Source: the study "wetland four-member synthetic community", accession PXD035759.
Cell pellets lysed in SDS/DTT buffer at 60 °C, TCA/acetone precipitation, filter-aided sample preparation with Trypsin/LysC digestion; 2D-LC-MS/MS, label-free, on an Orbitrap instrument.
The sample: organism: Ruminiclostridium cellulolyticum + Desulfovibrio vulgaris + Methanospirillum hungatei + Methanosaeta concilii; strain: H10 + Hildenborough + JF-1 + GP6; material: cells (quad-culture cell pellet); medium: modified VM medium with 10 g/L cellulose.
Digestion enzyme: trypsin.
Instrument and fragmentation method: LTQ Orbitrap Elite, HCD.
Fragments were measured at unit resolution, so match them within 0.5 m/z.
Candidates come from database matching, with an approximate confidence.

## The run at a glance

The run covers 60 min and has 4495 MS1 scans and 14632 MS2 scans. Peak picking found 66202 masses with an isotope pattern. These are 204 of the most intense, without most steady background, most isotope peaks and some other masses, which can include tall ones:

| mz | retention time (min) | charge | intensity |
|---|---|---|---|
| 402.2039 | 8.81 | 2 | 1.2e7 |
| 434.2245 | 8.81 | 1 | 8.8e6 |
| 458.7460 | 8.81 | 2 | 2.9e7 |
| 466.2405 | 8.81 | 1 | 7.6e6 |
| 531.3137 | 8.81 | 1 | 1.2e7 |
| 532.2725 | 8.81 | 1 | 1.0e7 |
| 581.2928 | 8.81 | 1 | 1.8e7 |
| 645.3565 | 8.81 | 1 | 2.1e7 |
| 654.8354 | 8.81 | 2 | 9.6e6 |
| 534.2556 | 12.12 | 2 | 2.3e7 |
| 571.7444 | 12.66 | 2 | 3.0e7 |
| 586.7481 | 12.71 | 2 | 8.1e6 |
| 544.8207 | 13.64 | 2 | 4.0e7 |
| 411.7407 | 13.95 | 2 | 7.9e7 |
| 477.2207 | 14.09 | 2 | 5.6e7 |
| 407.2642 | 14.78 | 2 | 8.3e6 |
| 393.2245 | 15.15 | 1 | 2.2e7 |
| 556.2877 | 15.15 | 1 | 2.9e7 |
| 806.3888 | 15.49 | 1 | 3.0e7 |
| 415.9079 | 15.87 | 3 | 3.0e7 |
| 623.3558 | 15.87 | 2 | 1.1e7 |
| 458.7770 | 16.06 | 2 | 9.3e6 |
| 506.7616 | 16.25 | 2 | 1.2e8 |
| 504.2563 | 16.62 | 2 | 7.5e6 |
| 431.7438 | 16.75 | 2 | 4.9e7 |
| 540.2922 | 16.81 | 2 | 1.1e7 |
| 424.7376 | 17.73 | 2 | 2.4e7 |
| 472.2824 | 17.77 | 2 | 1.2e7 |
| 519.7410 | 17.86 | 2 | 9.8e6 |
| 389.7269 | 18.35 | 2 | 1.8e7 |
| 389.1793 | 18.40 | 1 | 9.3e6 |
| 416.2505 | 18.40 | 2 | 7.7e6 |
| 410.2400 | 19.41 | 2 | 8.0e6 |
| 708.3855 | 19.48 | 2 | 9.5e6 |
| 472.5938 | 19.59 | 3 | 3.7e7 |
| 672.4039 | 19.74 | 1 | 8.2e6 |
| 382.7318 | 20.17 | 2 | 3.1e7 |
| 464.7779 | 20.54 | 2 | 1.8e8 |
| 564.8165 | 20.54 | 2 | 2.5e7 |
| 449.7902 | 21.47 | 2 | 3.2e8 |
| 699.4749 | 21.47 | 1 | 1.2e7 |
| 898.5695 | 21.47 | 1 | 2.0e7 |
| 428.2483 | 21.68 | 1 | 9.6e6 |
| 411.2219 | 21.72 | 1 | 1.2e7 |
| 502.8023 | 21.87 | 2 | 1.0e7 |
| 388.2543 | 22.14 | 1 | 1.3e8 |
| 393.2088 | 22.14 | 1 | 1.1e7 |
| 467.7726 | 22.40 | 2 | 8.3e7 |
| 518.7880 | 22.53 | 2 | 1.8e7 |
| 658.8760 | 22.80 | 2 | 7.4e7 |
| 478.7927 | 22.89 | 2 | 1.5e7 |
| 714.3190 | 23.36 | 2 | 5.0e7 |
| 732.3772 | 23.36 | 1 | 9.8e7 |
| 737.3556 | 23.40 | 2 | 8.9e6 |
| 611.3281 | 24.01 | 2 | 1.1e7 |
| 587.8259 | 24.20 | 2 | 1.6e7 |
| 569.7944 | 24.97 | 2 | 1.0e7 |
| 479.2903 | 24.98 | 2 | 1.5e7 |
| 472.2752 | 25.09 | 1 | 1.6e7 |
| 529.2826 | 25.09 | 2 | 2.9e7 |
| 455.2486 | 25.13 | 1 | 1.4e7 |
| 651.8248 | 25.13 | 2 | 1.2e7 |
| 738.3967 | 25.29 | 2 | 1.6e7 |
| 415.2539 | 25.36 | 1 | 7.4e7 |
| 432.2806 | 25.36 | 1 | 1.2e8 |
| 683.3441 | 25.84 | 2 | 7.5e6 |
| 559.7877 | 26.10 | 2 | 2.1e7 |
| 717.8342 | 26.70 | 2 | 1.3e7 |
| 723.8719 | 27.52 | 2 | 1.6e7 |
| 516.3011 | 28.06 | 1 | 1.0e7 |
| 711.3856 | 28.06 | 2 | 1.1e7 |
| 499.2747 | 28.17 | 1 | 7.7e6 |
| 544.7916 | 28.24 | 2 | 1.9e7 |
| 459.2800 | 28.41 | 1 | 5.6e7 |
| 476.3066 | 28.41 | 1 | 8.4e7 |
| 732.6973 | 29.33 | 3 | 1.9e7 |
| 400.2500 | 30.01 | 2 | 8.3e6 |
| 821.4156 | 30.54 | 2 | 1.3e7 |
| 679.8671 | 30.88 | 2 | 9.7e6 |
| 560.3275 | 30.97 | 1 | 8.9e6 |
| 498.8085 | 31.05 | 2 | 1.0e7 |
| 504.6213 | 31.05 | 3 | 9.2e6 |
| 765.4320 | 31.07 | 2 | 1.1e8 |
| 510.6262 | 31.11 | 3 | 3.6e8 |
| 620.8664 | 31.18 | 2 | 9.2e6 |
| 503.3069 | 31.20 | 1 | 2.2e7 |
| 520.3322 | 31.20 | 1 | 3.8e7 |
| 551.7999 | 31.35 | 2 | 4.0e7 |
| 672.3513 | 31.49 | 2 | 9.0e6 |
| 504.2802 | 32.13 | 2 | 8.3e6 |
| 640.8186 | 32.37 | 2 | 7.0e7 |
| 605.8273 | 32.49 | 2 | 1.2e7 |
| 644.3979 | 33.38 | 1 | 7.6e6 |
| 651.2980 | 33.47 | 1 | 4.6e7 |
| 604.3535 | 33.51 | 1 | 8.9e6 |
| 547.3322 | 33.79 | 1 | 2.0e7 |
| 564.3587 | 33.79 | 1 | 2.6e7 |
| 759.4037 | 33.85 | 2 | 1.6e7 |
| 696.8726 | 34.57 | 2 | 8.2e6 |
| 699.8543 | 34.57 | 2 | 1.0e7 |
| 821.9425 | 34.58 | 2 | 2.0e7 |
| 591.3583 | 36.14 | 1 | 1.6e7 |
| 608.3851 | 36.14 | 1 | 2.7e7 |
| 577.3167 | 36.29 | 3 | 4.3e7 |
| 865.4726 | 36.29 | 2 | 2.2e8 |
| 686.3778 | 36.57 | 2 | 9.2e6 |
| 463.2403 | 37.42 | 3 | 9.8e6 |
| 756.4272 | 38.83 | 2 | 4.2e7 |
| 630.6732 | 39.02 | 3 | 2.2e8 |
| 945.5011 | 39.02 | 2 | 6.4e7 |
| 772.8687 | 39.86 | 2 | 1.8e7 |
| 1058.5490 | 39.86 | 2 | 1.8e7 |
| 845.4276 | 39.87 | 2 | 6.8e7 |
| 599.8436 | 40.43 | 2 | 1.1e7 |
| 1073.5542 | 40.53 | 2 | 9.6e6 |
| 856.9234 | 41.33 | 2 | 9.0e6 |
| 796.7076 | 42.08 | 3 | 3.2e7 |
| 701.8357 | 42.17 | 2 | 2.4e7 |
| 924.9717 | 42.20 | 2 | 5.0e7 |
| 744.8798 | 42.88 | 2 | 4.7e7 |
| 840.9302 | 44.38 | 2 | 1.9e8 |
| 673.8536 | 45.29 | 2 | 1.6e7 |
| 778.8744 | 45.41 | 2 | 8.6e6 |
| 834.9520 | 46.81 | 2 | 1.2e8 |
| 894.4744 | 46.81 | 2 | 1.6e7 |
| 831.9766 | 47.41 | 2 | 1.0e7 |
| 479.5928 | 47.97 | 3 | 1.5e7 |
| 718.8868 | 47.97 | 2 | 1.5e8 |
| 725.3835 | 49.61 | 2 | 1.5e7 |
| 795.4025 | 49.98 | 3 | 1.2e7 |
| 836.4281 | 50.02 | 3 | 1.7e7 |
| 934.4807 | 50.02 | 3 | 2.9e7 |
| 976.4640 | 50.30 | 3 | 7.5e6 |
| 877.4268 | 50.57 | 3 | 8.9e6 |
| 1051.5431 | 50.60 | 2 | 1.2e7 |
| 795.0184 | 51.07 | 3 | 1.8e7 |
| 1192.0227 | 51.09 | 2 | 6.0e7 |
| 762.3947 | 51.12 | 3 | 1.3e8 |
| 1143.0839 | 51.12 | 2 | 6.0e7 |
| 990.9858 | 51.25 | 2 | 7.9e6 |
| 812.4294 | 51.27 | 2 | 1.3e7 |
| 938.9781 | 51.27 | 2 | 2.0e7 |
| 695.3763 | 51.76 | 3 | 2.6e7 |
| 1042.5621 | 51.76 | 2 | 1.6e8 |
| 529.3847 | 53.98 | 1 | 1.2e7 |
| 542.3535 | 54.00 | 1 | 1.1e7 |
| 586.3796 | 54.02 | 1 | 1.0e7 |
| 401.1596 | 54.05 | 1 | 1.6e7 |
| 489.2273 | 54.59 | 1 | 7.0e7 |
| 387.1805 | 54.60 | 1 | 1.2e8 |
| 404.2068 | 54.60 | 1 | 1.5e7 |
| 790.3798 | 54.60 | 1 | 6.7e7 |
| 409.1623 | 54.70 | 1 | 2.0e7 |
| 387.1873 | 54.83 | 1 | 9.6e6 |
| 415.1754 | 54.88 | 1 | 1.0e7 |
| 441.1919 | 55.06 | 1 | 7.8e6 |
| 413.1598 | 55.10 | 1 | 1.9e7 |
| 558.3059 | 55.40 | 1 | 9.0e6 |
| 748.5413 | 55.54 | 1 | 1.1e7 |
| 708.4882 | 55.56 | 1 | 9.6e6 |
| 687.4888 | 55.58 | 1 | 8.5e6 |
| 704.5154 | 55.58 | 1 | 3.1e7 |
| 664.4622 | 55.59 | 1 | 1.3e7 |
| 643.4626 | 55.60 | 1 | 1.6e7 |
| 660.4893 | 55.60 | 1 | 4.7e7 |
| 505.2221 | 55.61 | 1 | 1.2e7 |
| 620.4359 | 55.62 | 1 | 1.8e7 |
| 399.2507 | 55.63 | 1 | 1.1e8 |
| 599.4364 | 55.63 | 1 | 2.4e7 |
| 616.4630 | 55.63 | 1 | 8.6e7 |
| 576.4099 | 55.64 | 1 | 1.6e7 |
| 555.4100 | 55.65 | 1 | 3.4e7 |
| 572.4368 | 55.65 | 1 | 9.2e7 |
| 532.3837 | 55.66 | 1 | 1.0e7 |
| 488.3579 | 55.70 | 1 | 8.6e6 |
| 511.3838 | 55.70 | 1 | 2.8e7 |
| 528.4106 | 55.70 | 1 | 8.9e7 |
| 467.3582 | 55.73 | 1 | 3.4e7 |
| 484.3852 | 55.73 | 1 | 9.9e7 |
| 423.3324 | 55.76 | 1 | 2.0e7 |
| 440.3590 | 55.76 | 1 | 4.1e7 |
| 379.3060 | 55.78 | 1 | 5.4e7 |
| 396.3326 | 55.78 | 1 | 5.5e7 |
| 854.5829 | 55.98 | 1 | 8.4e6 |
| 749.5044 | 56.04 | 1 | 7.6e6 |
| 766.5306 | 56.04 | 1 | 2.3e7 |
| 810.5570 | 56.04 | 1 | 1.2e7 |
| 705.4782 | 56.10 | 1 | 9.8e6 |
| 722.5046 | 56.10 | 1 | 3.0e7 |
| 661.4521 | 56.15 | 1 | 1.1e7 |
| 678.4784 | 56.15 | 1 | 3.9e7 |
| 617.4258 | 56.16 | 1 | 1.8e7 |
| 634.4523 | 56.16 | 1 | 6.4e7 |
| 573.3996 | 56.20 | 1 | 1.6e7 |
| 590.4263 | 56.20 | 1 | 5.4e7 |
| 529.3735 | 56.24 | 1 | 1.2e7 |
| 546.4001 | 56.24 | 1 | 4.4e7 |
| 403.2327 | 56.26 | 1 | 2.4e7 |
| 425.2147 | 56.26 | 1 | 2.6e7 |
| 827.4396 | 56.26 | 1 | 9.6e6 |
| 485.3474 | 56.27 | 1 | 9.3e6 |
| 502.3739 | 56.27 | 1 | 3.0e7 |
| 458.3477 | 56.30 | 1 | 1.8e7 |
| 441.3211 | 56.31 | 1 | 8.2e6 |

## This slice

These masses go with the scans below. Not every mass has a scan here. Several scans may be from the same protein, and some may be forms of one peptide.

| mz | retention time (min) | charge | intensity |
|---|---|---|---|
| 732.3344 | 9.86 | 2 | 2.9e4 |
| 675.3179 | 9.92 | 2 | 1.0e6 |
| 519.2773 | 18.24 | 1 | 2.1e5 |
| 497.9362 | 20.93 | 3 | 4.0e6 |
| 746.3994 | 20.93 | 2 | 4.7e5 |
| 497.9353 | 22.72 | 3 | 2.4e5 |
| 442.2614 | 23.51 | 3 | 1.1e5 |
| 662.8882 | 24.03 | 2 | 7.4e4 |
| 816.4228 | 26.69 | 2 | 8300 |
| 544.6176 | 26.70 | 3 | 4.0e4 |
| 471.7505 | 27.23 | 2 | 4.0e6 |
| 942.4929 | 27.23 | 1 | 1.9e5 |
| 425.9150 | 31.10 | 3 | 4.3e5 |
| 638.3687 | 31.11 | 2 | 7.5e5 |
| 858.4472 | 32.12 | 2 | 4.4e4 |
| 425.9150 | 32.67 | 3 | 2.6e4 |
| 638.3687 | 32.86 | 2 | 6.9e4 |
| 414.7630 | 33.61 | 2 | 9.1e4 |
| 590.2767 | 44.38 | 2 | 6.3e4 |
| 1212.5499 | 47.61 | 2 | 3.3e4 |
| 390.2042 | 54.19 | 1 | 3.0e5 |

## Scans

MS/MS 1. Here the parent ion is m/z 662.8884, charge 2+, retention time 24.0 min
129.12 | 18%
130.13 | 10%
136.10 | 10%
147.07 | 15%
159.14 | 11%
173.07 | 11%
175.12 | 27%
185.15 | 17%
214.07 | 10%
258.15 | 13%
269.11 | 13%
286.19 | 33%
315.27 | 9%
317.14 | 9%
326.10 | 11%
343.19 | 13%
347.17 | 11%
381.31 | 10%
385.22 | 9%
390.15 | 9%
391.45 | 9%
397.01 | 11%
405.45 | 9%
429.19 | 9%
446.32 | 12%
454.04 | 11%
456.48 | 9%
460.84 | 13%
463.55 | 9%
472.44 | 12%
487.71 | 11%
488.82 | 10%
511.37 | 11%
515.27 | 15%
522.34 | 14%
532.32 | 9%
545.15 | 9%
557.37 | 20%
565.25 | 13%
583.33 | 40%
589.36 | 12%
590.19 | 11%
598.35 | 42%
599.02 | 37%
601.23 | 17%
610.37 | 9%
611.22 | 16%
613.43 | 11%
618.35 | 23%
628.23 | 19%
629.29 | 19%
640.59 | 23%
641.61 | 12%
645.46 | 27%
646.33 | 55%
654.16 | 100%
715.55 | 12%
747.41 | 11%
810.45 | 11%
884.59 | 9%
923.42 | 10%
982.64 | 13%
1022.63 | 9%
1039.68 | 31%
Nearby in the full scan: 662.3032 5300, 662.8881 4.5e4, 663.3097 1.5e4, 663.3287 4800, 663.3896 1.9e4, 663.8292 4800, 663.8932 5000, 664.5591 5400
Call: ERGPVATVLVQR, 0.99
From: Translation initiation factor IF-2 (infB, B8I6E7)
Peak assignments:
mz,ion
175.12,y1
258.15,a2
269.11,b2-NH3
286.19,b2
315.27,a3
326.10,b3-NH3
343.19,b3
511.37,a5 or y10-H2O 2+
515.27,y4
522.34,b5-NH3
598.35,y11 2+
610.37,b6
654.16,precursor-H2O 2+
715.55,y6
810.45,b8
923.42,b9
982.64,y9
1022.63,b10
1039.68,y10

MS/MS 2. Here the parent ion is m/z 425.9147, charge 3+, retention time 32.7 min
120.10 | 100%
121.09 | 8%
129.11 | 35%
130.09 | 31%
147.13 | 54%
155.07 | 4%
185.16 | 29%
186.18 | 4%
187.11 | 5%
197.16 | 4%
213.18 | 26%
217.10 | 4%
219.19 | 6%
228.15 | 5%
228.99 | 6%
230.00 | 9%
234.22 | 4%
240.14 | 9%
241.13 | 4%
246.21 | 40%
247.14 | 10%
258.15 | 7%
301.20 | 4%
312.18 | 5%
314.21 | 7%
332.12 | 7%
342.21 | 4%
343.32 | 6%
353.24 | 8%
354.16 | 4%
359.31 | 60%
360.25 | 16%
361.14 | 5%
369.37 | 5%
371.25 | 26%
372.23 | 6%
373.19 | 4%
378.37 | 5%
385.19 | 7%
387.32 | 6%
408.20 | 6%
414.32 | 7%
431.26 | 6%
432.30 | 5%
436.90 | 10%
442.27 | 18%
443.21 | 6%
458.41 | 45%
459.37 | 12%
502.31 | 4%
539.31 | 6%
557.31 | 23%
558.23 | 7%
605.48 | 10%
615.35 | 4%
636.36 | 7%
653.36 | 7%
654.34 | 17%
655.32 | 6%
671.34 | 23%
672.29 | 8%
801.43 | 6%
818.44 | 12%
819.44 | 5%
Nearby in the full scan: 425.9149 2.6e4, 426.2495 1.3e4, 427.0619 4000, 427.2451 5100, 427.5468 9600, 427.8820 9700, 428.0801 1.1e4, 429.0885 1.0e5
Call: KEIADNFVLVK, 0.99
From: Sulfatase-modifying factor enzyme-like domain-containing protein (Ccel_1865, B8I370)
Peak assignments:
mz,ion
120.10,immonium F
129.11,y1-H2O
147.13,y1
228.15,y2-H2O
240.14,b2-H2O
246.21,y2
258.15,b2
342.21,y3-NH3
343.32,a3
353.24,b3-H2O
359.31,y3
371.25,b3
372.23,b3 isotope
442.27,b4
443.21,b4 isotope
458.41,y4
539.31,b5-H2O
557.31,b5
558.23,b5 isotope
605.48,y5
653.36,b6-H2O
654.34,b6-NH3
655.32,b6-NH3 isotope
671.34,b6
672.29,b6 isotope
801.43,b7-NH3
818.44,b7
819.44,b7 isotope

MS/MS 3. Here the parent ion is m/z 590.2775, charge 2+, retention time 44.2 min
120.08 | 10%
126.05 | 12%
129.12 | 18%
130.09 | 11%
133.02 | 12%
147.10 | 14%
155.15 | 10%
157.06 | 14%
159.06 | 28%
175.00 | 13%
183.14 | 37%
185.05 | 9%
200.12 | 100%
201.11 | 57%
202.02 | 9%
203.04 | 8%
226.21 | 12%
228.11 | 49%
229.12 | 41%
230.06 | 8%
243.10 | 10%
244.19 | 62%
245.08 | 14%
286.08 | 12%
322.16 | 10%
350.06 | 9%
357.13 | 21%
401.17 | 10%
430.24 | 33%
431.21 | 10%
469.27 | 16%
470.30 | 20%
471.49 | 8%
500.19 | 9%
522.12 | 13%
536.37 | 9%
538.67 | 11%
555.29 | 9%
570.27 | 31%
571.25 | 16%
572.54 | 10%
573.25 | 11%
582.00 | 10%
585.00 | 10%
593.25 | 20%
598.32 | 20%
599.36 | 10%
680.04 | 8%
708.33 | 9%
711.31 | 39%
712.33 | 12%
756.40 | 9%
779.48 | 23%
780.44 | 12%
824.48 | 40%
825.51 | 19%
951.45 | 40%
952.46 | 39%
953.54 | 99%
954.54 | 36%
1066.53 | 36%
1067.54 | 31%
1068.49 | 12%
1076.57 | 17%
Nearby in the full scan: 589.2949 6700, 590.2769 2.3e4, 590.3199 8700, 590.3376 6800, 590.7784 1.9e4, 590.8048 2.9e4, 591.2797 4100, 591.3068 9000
Call: LDGDWYWPK, 0.99
From: Sulfatase-modifying factor enzyme-like domain-containing protein (Ccel_1865, B8I370)
Peak assignments:
mz,ion
129.12,y1-H2O
147.10,y1
159.06,immonium W
226.21,y2-H2O
244.19,y2
286.08,b3
401.17,b4
430.24,y3
431.21,y3 isotope
593.25,y4
779.48,y5
780.44,y5 isotope
951.45,y7
1066.53,y8
1067.54,y8 isotope

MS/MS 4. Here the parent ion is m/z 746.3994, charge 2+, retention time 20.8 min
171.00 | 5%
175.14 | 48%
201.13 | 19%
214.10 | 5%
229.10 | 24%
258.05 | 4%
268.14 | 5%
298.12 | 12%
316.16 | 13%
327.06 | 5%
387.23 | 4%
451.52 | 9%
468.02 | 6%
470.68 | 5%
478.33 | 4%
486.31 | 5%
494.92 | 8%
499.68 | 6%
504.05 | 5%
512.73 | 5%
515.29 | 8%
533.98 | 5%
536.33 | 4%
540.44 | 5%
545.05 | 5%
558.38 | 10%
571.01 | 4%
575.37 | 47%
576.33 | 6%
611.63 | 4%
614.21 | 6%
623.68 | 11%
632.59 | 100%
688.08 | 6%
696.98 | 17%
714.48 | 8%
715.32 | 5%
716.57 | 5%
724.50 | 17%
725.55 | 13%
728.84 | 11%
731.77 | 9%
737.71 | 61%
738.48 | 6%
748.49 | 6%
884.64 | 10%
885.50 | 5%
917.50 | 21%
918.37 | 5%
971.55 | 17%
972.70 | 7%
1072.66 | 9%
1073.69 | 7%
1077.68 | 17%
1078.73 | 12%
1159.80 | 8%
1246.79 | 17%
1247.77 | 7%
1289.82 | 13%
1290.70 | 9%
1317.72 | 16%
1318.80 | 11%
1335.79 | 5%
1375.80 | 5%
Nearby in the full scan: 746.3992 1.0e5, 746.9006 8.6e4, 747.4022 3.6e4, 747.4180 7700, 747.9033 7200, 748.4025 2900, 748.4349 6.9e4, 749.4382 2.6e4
Call: VESSTSGLRPGFVR, 0.99
From: Translation initiation factor IF-2 (infB, B8I6E7)
Peak assignments:
mz,ion
175.14,y1
201.13,a2
229.10,b2
298.12,b3-H2O
316.16,b3
451.52,y8 2+
478.33,y4
486.31,b5-H2O
494.92,y9 2+
558.38,y5-NH3
575.37,y5
576.33,y5 isotope
632.59,y12 2+
696.98,y13 2+
714.48,y6-NH3
737.71,precursor-H2O 2+
917.50,b9
918.37,b9 isotope
971.55,y9-NH3
972.70,y9-NH3 isotope
1072.66,y10-NH3
1073.69,y10-NH3 isotope
1317.72,b13
1318.80,b13 isotope
1375.80,y13-NH3

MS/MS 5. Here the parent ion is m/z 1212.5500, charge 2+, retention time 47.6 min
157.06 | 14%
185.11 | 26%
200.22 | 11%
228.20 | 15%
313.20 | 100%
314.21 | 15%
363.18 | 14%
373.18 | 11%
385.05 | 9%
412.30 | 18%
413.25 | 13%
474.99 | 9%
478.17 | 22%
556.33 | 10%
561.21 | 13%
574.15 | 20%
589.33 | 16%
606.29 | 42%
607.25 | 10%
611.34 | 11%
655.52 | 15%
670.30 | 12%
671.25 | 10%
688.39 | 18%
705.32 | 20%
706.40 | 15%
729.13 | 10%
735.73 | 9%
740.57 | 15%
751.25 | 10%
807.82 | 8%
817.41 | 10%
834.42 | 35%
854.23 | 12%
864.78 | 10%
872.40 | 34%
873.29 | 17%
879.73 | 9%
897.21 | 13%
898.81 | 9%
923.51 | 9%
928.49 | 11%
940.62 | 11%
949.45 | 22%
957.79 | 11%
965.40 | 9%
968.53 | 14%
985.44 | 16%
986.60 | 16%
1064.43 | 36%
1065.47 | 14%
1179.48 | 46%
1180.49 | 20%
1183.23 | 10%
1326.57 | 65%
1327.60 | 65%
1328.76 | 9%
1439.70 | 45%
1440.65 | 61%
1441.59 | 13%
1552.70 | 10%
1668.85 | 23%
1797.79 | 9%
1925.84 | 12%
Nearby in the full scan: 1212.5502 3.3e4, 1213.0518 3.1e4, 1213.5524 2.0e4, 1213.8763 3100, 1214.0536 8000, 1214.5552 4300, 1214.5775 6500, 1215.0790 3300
Call: AIQVSEEDILFDDDEVQDESK, 0.99
From: Translation initiation factor IF-2 (infB, B8I6E7)
Peak assignments:
mz,ion
157.06,a2
185.11,b2
313.20,b3
363.18,y3
412.30,b4
478.17,y4
589.33,y5-NH3
606.29,y5
607.25,y5 isotope
611.34,b6-NH3
688.39,y6-NH3
705.32,y6
817.41,y7-NH3
834.42,y7
872.40,b8
873.29,b8 isotope
898.81,y15 2+
949.45,y8
968.53,b9-NH3
985.44,b9
1064.43,y9
1065.47,y9 isotope
1179.48,y10
1180.49,y10 isotope
1326.57,y11
1327.60,y11 isotope
1439.70,y12
1552.70,y13
1925.84,y16

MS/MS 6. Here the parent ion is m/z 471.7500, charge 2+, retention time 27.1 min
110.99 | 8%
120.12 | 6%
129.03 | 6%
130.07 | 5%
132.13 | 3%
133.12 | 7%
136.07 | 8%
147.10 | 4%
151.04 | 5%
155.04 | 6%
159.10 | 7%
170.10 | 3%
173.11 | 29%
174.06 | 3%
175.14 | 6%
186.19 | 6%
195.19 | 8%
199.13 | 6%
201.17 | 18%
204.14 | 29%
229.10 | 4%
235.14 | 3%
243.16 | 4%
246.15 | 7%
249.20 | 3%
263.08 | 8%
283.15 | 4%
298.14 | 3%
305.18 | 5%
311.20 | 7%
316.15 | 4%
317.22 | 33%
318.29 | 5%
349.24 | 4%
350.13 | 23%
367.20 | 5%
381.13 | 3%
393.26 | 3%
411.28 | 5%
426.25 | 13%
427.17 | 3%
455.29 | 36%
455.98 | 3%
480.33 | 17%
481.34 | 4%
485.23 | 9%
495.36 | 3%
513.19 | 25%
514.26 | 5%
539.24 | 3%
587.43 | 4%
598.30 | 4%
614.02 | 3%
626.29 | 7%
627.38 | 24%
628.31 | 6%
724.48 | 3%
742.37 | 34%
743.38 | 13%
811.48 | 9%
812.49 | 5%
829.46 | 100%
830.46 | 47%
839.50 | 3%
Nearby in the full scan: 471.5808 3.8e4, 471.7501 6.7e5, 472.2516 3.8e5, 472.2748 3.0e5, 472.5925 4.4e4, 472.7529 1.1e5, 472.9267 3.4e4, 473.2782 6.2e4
Call: ISDFYIGK, 0.99
From: Sulfatase-modifying factor enzyme-like domain-containing protein (Ccel_1865, B8I370)
Peak assignments:
mz,ion
120.12,immonium F
136.07,immonium Y
147.10,y1
173.11,a2
186.19,y2-H2O
201.17,b2
204.14,y2
298.14,b3-H2O
316.15,b3
317.22,y3
480.33,y4
481.34,y4 isotope
598.30,a5
626.29,b5
627.38,y5
628.31,y5 isotope
724.48,y6-H2O
742.37,y6
743.38,y6 isotope
811.48,y7-H2O
829.46,y7
830.46,y7 isotope

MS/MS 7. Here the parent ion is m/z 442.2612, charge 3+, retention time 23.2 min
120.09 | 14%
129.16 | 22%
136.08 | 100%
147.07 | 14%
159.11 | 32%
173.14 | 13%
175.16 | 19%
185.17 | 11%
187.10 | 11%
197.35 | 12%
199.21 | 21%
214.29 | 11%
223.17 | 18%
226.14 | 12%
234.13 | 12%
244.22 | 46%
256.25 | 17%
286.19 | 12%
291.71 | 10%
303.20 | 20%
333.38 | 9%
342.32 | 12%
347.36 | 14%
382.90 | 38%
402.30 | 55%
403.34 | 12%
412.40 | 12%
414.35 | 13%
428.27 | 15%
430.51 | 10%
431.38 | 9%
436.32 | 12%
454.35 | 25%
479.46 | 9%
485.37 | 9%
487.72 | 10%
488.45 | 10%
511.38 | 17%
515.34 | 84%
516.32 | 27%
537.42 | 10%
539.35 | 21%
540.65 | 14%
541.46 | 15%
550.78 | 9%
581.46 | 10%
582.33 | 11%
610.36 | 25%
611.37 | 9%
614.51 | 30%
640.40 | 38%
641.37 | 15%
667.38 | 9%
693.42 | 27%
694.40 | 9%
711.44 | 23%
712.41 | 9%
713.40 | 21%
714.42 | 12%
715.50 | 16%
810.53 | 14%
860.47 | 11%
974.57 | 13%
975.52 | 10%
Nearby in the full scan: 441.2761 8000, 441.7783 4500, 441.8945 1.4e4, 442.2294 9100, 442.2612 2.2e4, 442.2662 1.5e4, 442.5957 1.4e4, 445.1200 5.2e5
The same neutral mass as scan 1, in a different charge state. Shared peaks include that scan's b2, b6, b8, y1, y4 and y6.
Call: ERGPVATVLVQR, 0.99
From: Translation initiation factor IF-2 (infB, B8I6E7)
Peak assignments:
mz,ion
175.16,y1
286.19,b2
303.20,y2
347.36,b7-H2O 2+
402.30,y3
403.34,y3 isotope
436.32,precursor-H2O 3+
511.38,a5 or y10-H2O 2+
515.34,y4
516.32,y4 isotope
539.35,b5
610.36,b6
611.37,b6 isotope
614.51,y5
693.42,b7-H2O
694.40,b7-H2O isotope
711.44,b7
712.41,b7 isotope
715.50,y6
810.53,b8

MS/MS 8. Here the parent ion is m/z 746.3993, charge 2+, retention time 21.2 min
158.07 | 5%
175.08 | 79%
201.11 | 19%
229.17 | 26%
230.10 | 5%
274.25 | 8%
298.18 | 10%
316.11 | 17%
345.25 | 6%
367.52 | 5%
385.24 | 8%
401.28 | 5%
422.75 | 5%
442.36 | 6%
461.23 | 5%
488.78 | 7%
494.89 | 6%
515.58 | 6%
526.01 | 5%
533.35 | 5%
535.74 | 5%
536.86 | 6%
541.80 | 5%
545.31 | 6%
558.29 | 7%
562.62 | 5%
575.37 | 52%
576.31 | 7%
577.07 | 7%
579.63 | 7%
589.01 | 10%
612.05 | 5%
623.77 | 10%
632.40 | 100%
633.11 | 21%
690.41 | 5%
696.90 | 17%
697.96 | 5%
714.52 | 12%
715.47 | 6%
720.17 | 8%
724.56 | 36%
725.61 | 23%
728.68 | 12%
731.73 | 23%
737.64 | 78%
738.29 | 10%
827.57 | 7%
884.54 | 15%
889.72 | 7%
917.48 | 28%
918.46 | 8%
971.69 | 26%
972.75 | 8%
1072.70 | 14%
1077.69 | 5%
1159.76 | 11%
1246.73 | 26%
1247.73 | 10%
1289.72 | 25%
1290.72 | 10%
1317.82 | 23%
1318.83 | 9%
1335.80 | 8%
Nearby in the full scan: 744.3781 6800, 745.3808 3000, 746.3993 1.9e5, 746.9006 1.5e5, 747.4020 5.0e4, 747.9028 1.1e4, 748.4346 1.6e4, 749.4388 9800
The same precursor as scan 4 and at about the same time. The peaks in common include that scan's b3, b9, b13, y1, y5, y9 2+, y12 2+ and y13 2+.
Call: VESSTSGLRPGFVR, 0.99
From: Translation initiation factor IF-2 (infB, B8I6E7)
Peak assignments:
mz,ion
158.07,y1-NH3
175.08,y1
201.11,a2
229.17,b2
274.25,y2
298.18,b3-H2O
316.11,b3
385.24,b4-H2O
422.75,y7 2+
461.23,y4-NH3
494.89,y9 2+
545.31,y10 2+
558.29,y5-NH3
575.37,y5
576.31,y5 isotope
589.01,y11 2+
632.40,y12 2+
696.90,y13 2+
714.52,y6-NH3
715.47,y6-NH3 isotope
731.73,y6
737.64,precursor-H2O 2+
738.29,precursor-NH3 2+
827.57,y7-NH3
884.54,y8-NH3
917.48,b9
918.46,b9 isotope
971.69,y9-NH3
972.75,y9-NH3 isotope
1072.70,y10-NH3
1159.76,y11-NH3
1246.73,y12-NH3
1247.73,y12-NH3 isotope
1289.72,a13
1317.82,b13
1318.83,b13 isotope

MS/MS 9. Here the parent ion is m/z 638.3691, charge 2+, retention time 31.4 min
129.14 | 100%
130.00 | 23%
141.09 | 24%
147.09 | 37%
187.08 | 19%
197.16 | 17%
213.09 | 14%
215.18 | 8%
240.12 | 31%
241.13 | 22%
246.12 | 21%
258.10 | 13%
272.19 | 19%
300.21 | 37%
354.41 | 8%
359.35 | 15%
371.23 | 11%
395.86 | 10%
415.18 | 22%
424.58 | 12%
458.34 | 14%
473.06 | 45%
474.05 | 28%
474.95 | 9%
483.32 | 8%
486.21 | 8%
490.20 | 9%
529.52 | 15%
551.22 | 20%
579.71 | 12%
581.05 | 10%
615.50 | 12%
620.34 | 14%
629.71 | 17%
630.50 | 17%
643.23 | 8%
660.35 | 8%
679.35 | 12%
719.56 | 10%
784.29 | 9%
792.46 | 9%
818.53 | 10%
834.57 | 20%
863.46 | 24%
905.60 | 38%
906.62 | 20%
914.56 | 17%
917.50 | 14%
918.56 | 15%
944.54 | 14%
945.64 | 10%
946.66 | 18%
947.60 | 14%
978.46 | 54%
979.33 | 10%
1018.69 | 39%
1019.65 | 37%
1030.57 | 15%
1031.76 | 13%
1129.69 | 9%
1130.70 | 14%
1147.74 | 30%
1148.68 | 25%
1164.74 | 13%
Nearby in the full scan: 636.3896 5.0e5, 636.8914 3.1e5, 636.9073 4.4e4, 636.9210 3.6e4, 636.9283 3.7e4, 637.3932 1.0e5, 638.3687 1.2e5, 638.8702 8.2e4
Same neutral mass as scan 2, in a different charge state. The peaks in common include that scan's b2, b3, b7, y1, y2, y3 and y4.
Call: KEIADNFVLVK, 0.99
From: Sulfatase-modifying factor enzyme-like domain-containing protein (Ccel_1865, B8I370)
Peak assignments:
mz,ion
129.14,y1-H2O
147.09,y1
240.12,b2-H2O
246.12,y2
258.10,b2
359.35,y3
371.23,b3
458.34,y4
629.71,precursor-H2O 2+
719.56,y6
818.53,b7
834.57,y7
905.60,y8
906.62,y8 isotope
917.50,b8
1018.69,y9
1030.57,b9
1129.69,b10
1130.70,y10-NH3
1147.74,y10
1148.68,y10 isotope

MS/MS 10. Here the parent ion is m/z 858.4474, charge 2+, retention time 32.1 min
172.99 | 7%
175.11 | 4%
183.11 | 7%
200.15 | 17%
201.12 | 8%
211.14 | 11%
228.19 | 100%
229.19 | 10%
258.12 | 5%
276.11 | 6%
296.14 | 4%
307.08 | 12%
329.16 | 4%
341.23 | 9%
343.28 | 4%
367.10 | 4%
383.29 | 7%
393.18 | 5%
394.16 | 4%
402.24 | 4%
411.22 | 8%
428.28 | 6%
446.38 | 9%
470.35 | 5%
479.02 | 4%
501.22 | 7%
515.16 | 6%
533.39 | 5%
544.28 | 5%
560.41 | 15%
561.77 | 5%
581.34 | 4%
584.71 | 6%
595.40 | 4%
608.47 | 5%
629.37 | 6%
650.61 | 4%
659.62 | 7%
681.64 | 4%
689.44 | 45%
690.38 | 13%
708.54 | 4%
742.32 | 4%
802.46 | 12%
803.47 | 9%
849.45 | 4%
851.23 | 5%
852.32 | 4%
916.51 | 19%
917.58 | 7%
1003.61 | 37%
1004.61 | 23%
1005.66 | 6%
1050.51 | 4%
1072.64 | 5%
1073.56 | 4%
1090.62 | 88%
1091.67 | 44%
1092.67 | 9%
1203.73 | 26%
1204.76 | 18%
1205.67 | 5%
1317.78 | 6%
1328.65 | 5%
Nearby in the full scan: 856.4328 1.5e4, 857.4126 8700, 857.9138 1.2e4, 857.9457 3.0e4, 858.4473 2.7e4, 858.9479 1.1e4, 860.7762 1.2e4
Call: no peptide assigned

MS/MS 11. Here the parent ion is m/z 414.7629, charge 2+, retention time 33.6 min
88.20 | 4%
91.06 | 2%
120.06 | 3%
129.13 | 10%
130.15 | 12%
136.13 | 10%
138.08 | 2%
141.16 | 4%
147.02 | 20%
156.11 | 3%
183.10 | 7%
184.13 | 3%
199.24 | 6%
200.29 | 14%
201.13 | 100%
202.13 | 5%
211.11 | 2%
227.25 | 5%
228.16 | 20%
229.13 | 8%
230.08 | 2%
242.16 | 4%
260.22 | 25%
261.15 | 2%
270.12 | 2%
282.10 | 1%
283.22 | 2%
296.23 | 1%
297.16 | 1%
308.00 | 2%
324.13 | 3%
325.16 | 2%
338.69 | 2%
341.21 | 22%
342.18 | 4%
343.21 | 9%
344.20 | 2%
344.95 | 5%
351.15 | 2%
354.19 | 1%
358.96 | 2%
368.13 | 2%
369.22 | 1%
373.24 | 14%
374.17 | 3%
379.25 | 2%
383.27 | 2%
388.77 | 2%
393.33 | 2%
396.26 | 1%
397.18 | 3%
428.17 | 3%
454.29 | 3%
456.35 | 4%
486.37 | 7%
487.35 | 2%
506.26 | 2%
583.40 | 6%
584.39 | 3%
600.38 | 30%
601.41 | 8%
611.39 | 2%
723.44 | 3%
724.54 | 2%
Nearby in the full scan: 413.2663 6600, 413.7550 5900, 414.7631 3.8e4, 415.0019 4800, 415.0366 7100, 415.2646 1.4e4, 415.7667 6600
Call: DLNIIIK, 0.85
From: Translation initiation factor IF-2 (infB, B8I6E7)
Peak assignments:
mz,ion
129.13,y1-H2O
130.15,y1-NH3
147.02,y1
201.13,a2
211.11,b2-H2O
229.13,b2
242.16,y2-H2O
260.22,y2
343.21,b3
373.24,y3
374.17,y3 isotope
456.35,b4
486.37,y4
487.35,y4 isotope
583.40,y5-NH3
584.39,y5-NH3 isotope
600.38,y5
601.41,y5 isotope

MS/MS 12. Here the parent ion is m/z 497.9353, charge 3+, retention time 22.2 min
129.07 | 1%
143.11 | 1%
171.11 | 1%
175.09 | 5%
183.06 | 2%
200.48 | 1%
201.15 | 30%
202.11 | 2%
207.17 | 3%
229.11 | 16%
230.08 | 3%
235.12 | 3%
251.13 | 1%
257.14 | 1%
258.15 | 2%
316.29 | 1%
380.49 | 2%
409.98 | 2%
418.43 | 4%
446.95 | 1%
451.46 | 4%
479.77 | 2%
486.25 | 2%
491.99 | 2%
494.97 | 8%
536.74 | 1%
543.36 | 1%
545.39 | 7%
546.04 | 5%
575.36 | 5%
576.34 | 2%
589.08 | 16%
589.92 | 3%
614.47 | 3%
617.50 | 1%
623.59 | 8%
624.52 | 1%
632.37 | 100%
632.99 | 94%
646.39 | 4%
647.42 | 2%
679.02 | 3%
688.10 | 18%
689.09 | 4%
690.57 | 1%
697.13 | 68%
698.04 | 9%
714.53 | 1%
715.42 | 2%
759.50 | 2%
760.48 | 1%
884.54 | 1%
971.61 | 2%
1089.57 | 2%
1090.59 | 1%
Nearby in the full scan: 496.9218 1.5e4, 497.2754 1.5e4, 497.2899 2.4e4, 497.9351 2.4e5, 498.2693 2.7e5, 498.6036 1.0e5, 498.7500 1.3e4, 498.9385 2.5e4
Same neutral mass as scan 8, at another charge. Recurring here: scan 8's b2, y1, y5, y9 2+, y10 2+, y11 2+, y12 2+ and y13 2+.
Call: VESSTSGLRPGFVR, 0.99
From: Translation initiation factor IF-2 (infB, B8I6E7)
Peak assignments:
mz,ion
175.09,y1
201.15,a2
229.11,b2
451.46,y8 2+
494.97,y9 2+
545.39,y10 2+
575.36,y5
576.34,y5 isotope
589.08,y11 2+
623.59,y12-H2O 2+
632.37,y12 2+
688.10,y13-H2O 2+
697.13,y13 2+
971.61,y9-NH3

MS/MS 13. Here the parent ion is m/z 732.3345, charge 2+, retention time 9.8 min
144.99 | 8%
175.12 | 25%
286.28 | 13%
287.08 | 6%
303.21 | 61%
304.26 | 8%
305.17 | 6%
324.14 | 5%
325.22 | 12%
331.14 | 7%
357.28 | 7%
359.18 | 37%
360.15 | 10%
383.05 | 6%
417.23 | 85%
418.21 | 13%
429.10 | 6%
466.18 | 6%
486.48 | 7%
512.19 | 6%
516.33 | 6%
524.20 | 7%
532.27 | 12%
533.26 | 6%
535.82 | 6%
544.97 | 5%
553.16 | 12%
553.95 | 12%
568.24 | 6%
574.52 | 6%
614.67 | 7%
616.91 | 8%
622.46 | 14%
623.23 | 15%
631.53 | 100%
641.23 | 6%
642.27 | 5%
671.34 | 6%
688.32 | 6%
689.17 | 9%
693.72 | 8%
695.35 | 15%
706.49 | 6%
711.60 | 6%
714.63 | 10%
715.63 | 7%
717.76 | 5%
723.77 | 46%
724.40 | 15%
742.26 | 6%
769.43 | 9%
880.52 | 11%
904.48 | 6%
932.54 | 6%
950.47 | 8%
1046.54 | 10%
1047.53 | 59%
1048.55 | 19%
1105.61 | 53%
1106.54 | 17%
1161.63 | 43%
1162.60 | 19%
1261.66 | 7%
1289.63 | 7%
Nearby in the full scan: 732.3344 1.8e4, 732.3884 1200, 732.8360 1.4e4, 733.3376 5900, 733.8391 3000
Call: SDRPQGQYNN(+0.98)QR, 0.50 / SDRPQGQYN(+0.98)NQR, 0.50
These differ only in where the modification sits.
From: Translation initiation factor IF-2 (infB, B8I6E7)
Peak assignments (first sequence):
mz,ion
175.12,y1 or a2
303.21,y2
331.14,a3
359.18,b3
360.15,b3 isotope
418.21,y3
532.27,y4
553.16,y9 2+
623.23,b6-H2O
631.53,y10 2+
641.23,b6
689.17,y11 2+
695.35,y5
723.77,precursor-H2O 2+
769.43,b7
880.52,y7
904.48,a8
932.54,b8
1046.54,b9
1105.61,y9
1106.54,y9 isotope
1161.63,b10
1162.60,b10 isotope
1261.66,y10
1289.63,b11

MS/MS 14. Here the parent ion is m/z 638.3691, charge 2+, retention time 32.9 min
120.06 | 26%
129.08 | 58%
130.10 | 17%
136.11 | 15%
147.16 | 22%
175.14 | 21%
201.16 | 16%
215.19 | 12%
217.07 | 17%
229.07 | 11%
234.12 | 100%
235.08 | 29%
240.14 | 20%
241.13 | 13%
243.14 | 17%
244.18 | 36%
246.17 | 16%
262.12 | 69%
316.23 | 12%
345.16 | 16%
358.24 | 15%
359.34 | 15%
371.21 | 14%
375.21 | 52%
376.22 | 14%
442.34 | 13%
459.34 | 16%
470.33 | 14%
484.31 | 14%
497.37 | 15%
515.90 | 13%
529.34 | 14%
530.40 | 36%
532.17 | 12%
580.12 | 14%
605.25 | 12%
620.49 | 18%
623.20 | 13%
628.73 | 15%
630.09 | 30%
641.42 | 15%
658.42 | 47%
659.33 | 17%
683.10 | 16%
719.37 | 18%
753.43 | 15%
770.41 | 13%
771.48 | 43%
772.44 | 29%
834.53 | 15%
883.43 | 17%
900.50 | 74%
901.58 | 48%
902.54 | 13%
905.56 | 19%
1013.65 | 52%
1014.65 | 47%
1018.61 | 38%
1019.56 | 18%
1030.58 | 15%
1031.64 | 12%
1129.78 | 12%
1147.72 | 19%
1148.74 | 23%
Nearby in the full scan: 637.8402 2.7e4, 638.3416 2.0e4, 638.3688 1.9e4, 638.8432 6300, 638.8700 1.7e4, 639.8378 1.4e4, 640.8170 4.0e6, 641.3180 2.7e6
The same precursor as scan 9. The peaks in common include scan 9's y1, y2, y3, y6, y7, y8, y9 and y10.
Call: KEIADNFVLVK, 0.99
From: Sulfatase-modifying factor enzyme-like domain-containing protein (Ccel_1865, B8I370)
Peak assignments:
mz,ion
120.06,immonium F
129.08,y1-H2O
147.16,y1
240.14,b2-H2O
246.17,y2
359.34,y3
371.21,b3
442.34,b4
529.34,a5
719.37,y6
834.53,y7
900.50,b8-NH3
901.58,b8-NH3 isotope
905.56,y8
1018.61,y9
1019.56,y9 isotope
1030.58,b9
1031.64,b9 isotope
1147.72,y10

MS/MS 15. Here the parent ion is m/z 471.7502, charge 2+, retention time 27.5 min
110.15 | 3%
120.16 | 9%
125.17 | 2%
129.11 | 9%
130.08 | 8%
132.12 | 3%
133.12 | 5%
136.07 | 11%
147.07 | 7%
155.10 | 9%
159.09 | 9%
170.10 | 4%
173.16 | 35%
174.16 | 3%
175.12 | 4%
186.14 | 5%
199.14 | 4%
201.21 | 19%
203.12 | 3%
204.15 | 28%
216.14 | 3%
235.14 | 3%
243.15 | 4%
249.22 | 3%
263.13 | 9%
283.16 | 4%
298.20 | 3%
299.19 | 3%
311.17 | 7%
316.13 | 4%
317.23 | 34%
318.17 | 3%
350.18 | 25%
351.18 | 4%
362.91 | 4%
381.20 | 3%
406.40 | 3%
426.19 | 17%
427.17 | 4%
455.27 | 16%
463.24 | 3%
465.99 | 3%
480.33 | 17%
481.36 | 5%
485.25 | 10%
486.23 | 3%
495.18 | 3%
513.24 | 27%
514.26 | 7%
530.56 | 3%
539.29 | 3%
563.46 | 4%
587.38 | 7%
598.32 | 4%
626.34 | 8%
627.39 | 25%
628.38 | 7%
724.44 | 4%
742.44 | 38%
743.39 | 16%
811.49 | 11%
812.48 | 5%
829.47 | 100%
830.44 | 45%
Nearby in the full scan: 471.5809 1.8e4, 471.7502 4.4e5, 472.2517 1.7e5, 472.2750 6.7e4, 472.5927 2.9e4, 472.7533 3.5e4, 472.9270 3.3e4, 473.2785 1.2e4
The same precursor as scan 6 and at about the same time. Shared peaks include that scan's b5, y1, y2, y3, y4, y5, y6 and y7.
Call: ISDFYIGK, 0.99
From: Sulfatase-modifying factor enzyme-like domain-containing protein (Ccel_1865, B8I370)
Peak assignments:
mz,ion
120.16,immonium F
129.11,y1-H2O
136.07,immonium Y
147.07,y1
173.16,a2
186.14,y2-H2O
201.21,b2
204.15,y2
298.20,b3-H2O
316.13,b3
317.23,y3
480.33,y4
481.36,y4 isotope
598.32,a5
626.34,b5
627.39,y5
628.38,y5 isotope
724.44,y6-H2O
742.44,y6
743.39,y6 isotope
811.49,y7-H2O
829.47,y7
830.44,y7 isotope

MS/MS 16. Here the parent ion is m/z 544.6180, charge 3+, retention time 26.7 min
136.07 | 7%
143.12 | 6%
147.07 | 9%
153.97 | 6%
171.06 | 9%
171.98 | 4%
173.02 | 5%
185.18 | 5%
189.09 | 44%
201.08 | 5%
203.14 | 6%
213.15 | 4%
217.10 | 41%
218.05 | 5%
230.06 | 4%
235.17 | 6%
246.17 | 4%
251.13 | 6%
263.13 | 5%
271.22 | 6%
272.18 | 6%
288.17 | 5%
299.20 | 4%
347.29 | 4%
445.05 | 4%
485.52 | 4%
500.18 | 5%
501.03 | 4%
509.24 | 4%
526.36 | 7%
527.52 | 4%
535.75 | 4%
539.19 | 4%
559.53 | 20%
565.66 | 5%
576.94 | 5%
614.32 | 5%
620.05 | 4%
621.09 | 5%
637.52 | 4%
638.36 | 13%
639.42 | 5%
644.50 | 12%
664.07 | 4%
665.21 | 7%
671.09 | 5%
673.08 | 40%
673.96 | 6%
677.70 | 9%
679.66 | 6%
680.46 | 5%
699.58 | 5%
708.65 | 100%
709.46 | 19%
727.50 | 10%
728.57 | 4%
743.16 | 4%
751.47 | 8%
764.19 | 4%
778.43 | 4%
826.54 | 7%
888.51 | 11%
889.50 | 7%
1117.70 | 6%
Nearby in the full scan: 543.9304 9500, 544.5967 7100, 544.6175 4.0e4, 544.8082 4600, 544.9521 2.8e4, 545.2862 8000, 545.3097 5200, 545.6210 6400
Call: SEAGGITQHIGAYTVK, 0.99
From: Translation initiation factor IF-2 (infB, B8I6E7)
Peak assignments:
mz,ion
136.07,immonium Y
147.07,y1
189.09,a2
217.10,b2
246.17,y2
288.17,b3
347.29,y3
526.36,b11 2+
559.53,y10 2+
638.36,y6
639.42,y6 isotope
644.50,y12 2+
673.08,y13 2+
708.65,y14 2+
751.47,y7
888.51,y8
889.50,y8 isotope
1117.70,y10

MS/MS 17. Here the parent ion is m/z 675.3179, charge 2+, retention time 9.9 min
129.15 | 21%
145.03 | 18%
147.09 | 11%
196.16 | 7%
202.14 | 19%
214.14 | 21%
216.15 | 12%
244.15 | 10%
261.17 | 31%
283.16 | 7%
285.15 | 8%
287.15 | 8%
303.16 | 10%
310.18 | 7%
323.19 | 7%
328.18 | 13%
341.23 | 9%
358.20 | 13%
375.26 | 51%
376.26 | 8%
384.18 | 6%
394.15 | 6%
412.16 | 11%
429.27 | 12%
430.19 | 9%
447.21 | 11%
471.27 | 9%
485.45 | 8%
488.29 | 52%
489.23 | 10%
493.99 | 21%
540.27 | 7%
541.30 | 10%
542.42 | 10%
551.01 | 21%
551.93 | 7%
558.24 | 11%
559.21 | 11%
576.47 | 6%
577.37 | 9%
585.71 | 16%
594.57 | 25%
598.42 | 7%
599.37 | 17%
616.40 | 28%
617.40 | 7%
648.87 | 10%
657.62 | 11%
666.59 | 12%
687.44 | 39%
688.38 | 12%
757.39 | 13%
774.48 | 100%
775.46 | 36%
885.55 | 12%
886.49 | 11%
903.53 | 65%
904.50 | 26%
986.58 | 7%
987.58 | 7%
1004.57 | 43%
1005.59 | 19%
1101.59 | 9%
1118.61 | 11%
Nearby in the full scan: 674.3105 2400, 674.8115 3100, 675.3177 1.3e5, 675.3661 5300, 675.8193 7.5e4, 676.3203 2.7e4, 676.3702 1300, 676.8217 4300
Call: GSSNTESAQLNNK, 0.99
From: Translation initiation factor IF-2 (infB, B8I6E7)
Peak assignments:
mz,ion
129.15,y1-H2O
145.03,b2
147.09,y1
214.14,b3-H2O
244.15,y2-NH3
261.17,y2
328.18,b4-H2O
358.20,y3-NH3
375.26,y3
376.26,y3 isotope
429.27,b5-H2O
447.21,b5
471.27,y4-NH3
488.29,y4
489.23,y4 isotope
558.24,b6-H2O
559.21,b6-NH3
576.47,b6
598.42,y5-H2O
599.37,y5-NH3
616.40,y5
617.40,y5 isotope
666.59,precursor-H2O 2+
687.44,y6
688.38,y6 isotope
757.39,y7-NH3
774.48,y7
775.46,y7 isotope
903.53,y8
904.50,y8 isotope
986.58,y9-H2O
1004.57,y9
1005.59,y9 isotope
1101.59,y10-NH3
1118.61,y10

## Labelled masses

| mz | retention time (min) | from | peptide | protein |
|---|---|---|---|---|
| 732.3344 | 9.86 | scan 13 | SDRPQGQYNN(+0.98)QR (site uncertain) | infB |
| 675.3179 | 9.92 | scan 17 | GSSNTESAQLNNK | infB |
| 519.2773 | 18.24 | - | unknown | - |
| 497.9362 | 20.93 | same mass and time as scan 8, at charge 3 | VESSTSGLRPGFVR | infB |
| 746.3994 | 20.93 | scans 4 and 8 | VESSTSGLRPGFVR | infB |
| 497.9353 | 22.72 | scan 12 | VESSTSGLRPGFVR | infB |
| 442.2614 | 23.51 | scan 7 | ERGPVATVLVQR | infB |
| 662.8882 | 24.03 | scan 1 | ERGPVATVLVQR | infB |
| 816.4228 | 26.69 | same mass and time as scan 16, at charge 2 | SEAGGITQHIGAYTVK | infB |
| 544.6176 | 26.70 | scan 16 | SEAGGITQHIGAYTVK | infB |
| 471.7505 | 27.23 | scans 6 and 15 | ISDFYIGK | Sulfatase-modifying factor enzyme-like domain-containing protein (B8I370) |
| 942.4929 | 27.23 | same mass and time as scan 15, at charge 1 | ISDFYIGK | Sulfatase-modifying factor enzyme-like domain-containing protein (B8I370) |
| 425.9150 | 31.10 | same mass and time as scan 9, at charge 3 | KEIADNFVLVK | Sulfatase-modifying factor enzyme-like domain-containing protein (B8I370) |
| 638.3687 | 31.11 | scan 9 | KEIADNFVLVK | Sulfatase-modifying factor enzyme-like domain-containing protein (B8I370) |
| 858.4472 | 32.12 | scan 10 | unknown | - |
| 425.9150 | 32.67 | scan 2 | KEIADNFVLVK | Sulfatase-modifying factor enzyme-like domain-containing protein (B8I370) |
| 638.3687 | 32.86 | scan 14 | KEIADNFVLVK | Sulfatase-modifying factor enzyme-like domain-containing protein (B8I370) |
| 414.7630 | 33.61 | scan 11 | DLNIIIK | infB |
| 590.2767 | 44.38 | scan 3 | LDGDWYWPK | Sulfatase-modifying factor enzyme-like domain-containing protein (B8I370) |
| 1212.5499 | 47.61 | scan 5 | AIQVSEEDILFDDDEVQDESK | infB |
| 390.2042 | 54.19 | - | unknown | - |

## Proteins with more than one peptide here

- Scans 1, 4, 5, 7, 8, 11, 12, 13, 16 and 17: 7 peptides of Translation initiation factor IF-2 (infB, B8I6E7). These scans cover residues 136-149, 213-225, 314-325, 640-660, 693-708, 851-862 and 962-968 of its 1161 residues.
- Scans 2, 3, 6, 9, 14 and 15: 3 peptides of Sulfatase-modifying factor enzyme-like domain-containing protein (Ccel_1865, B8I370). These scans cover residues 33-43, 61-68 and 194-202 of its 289 residues.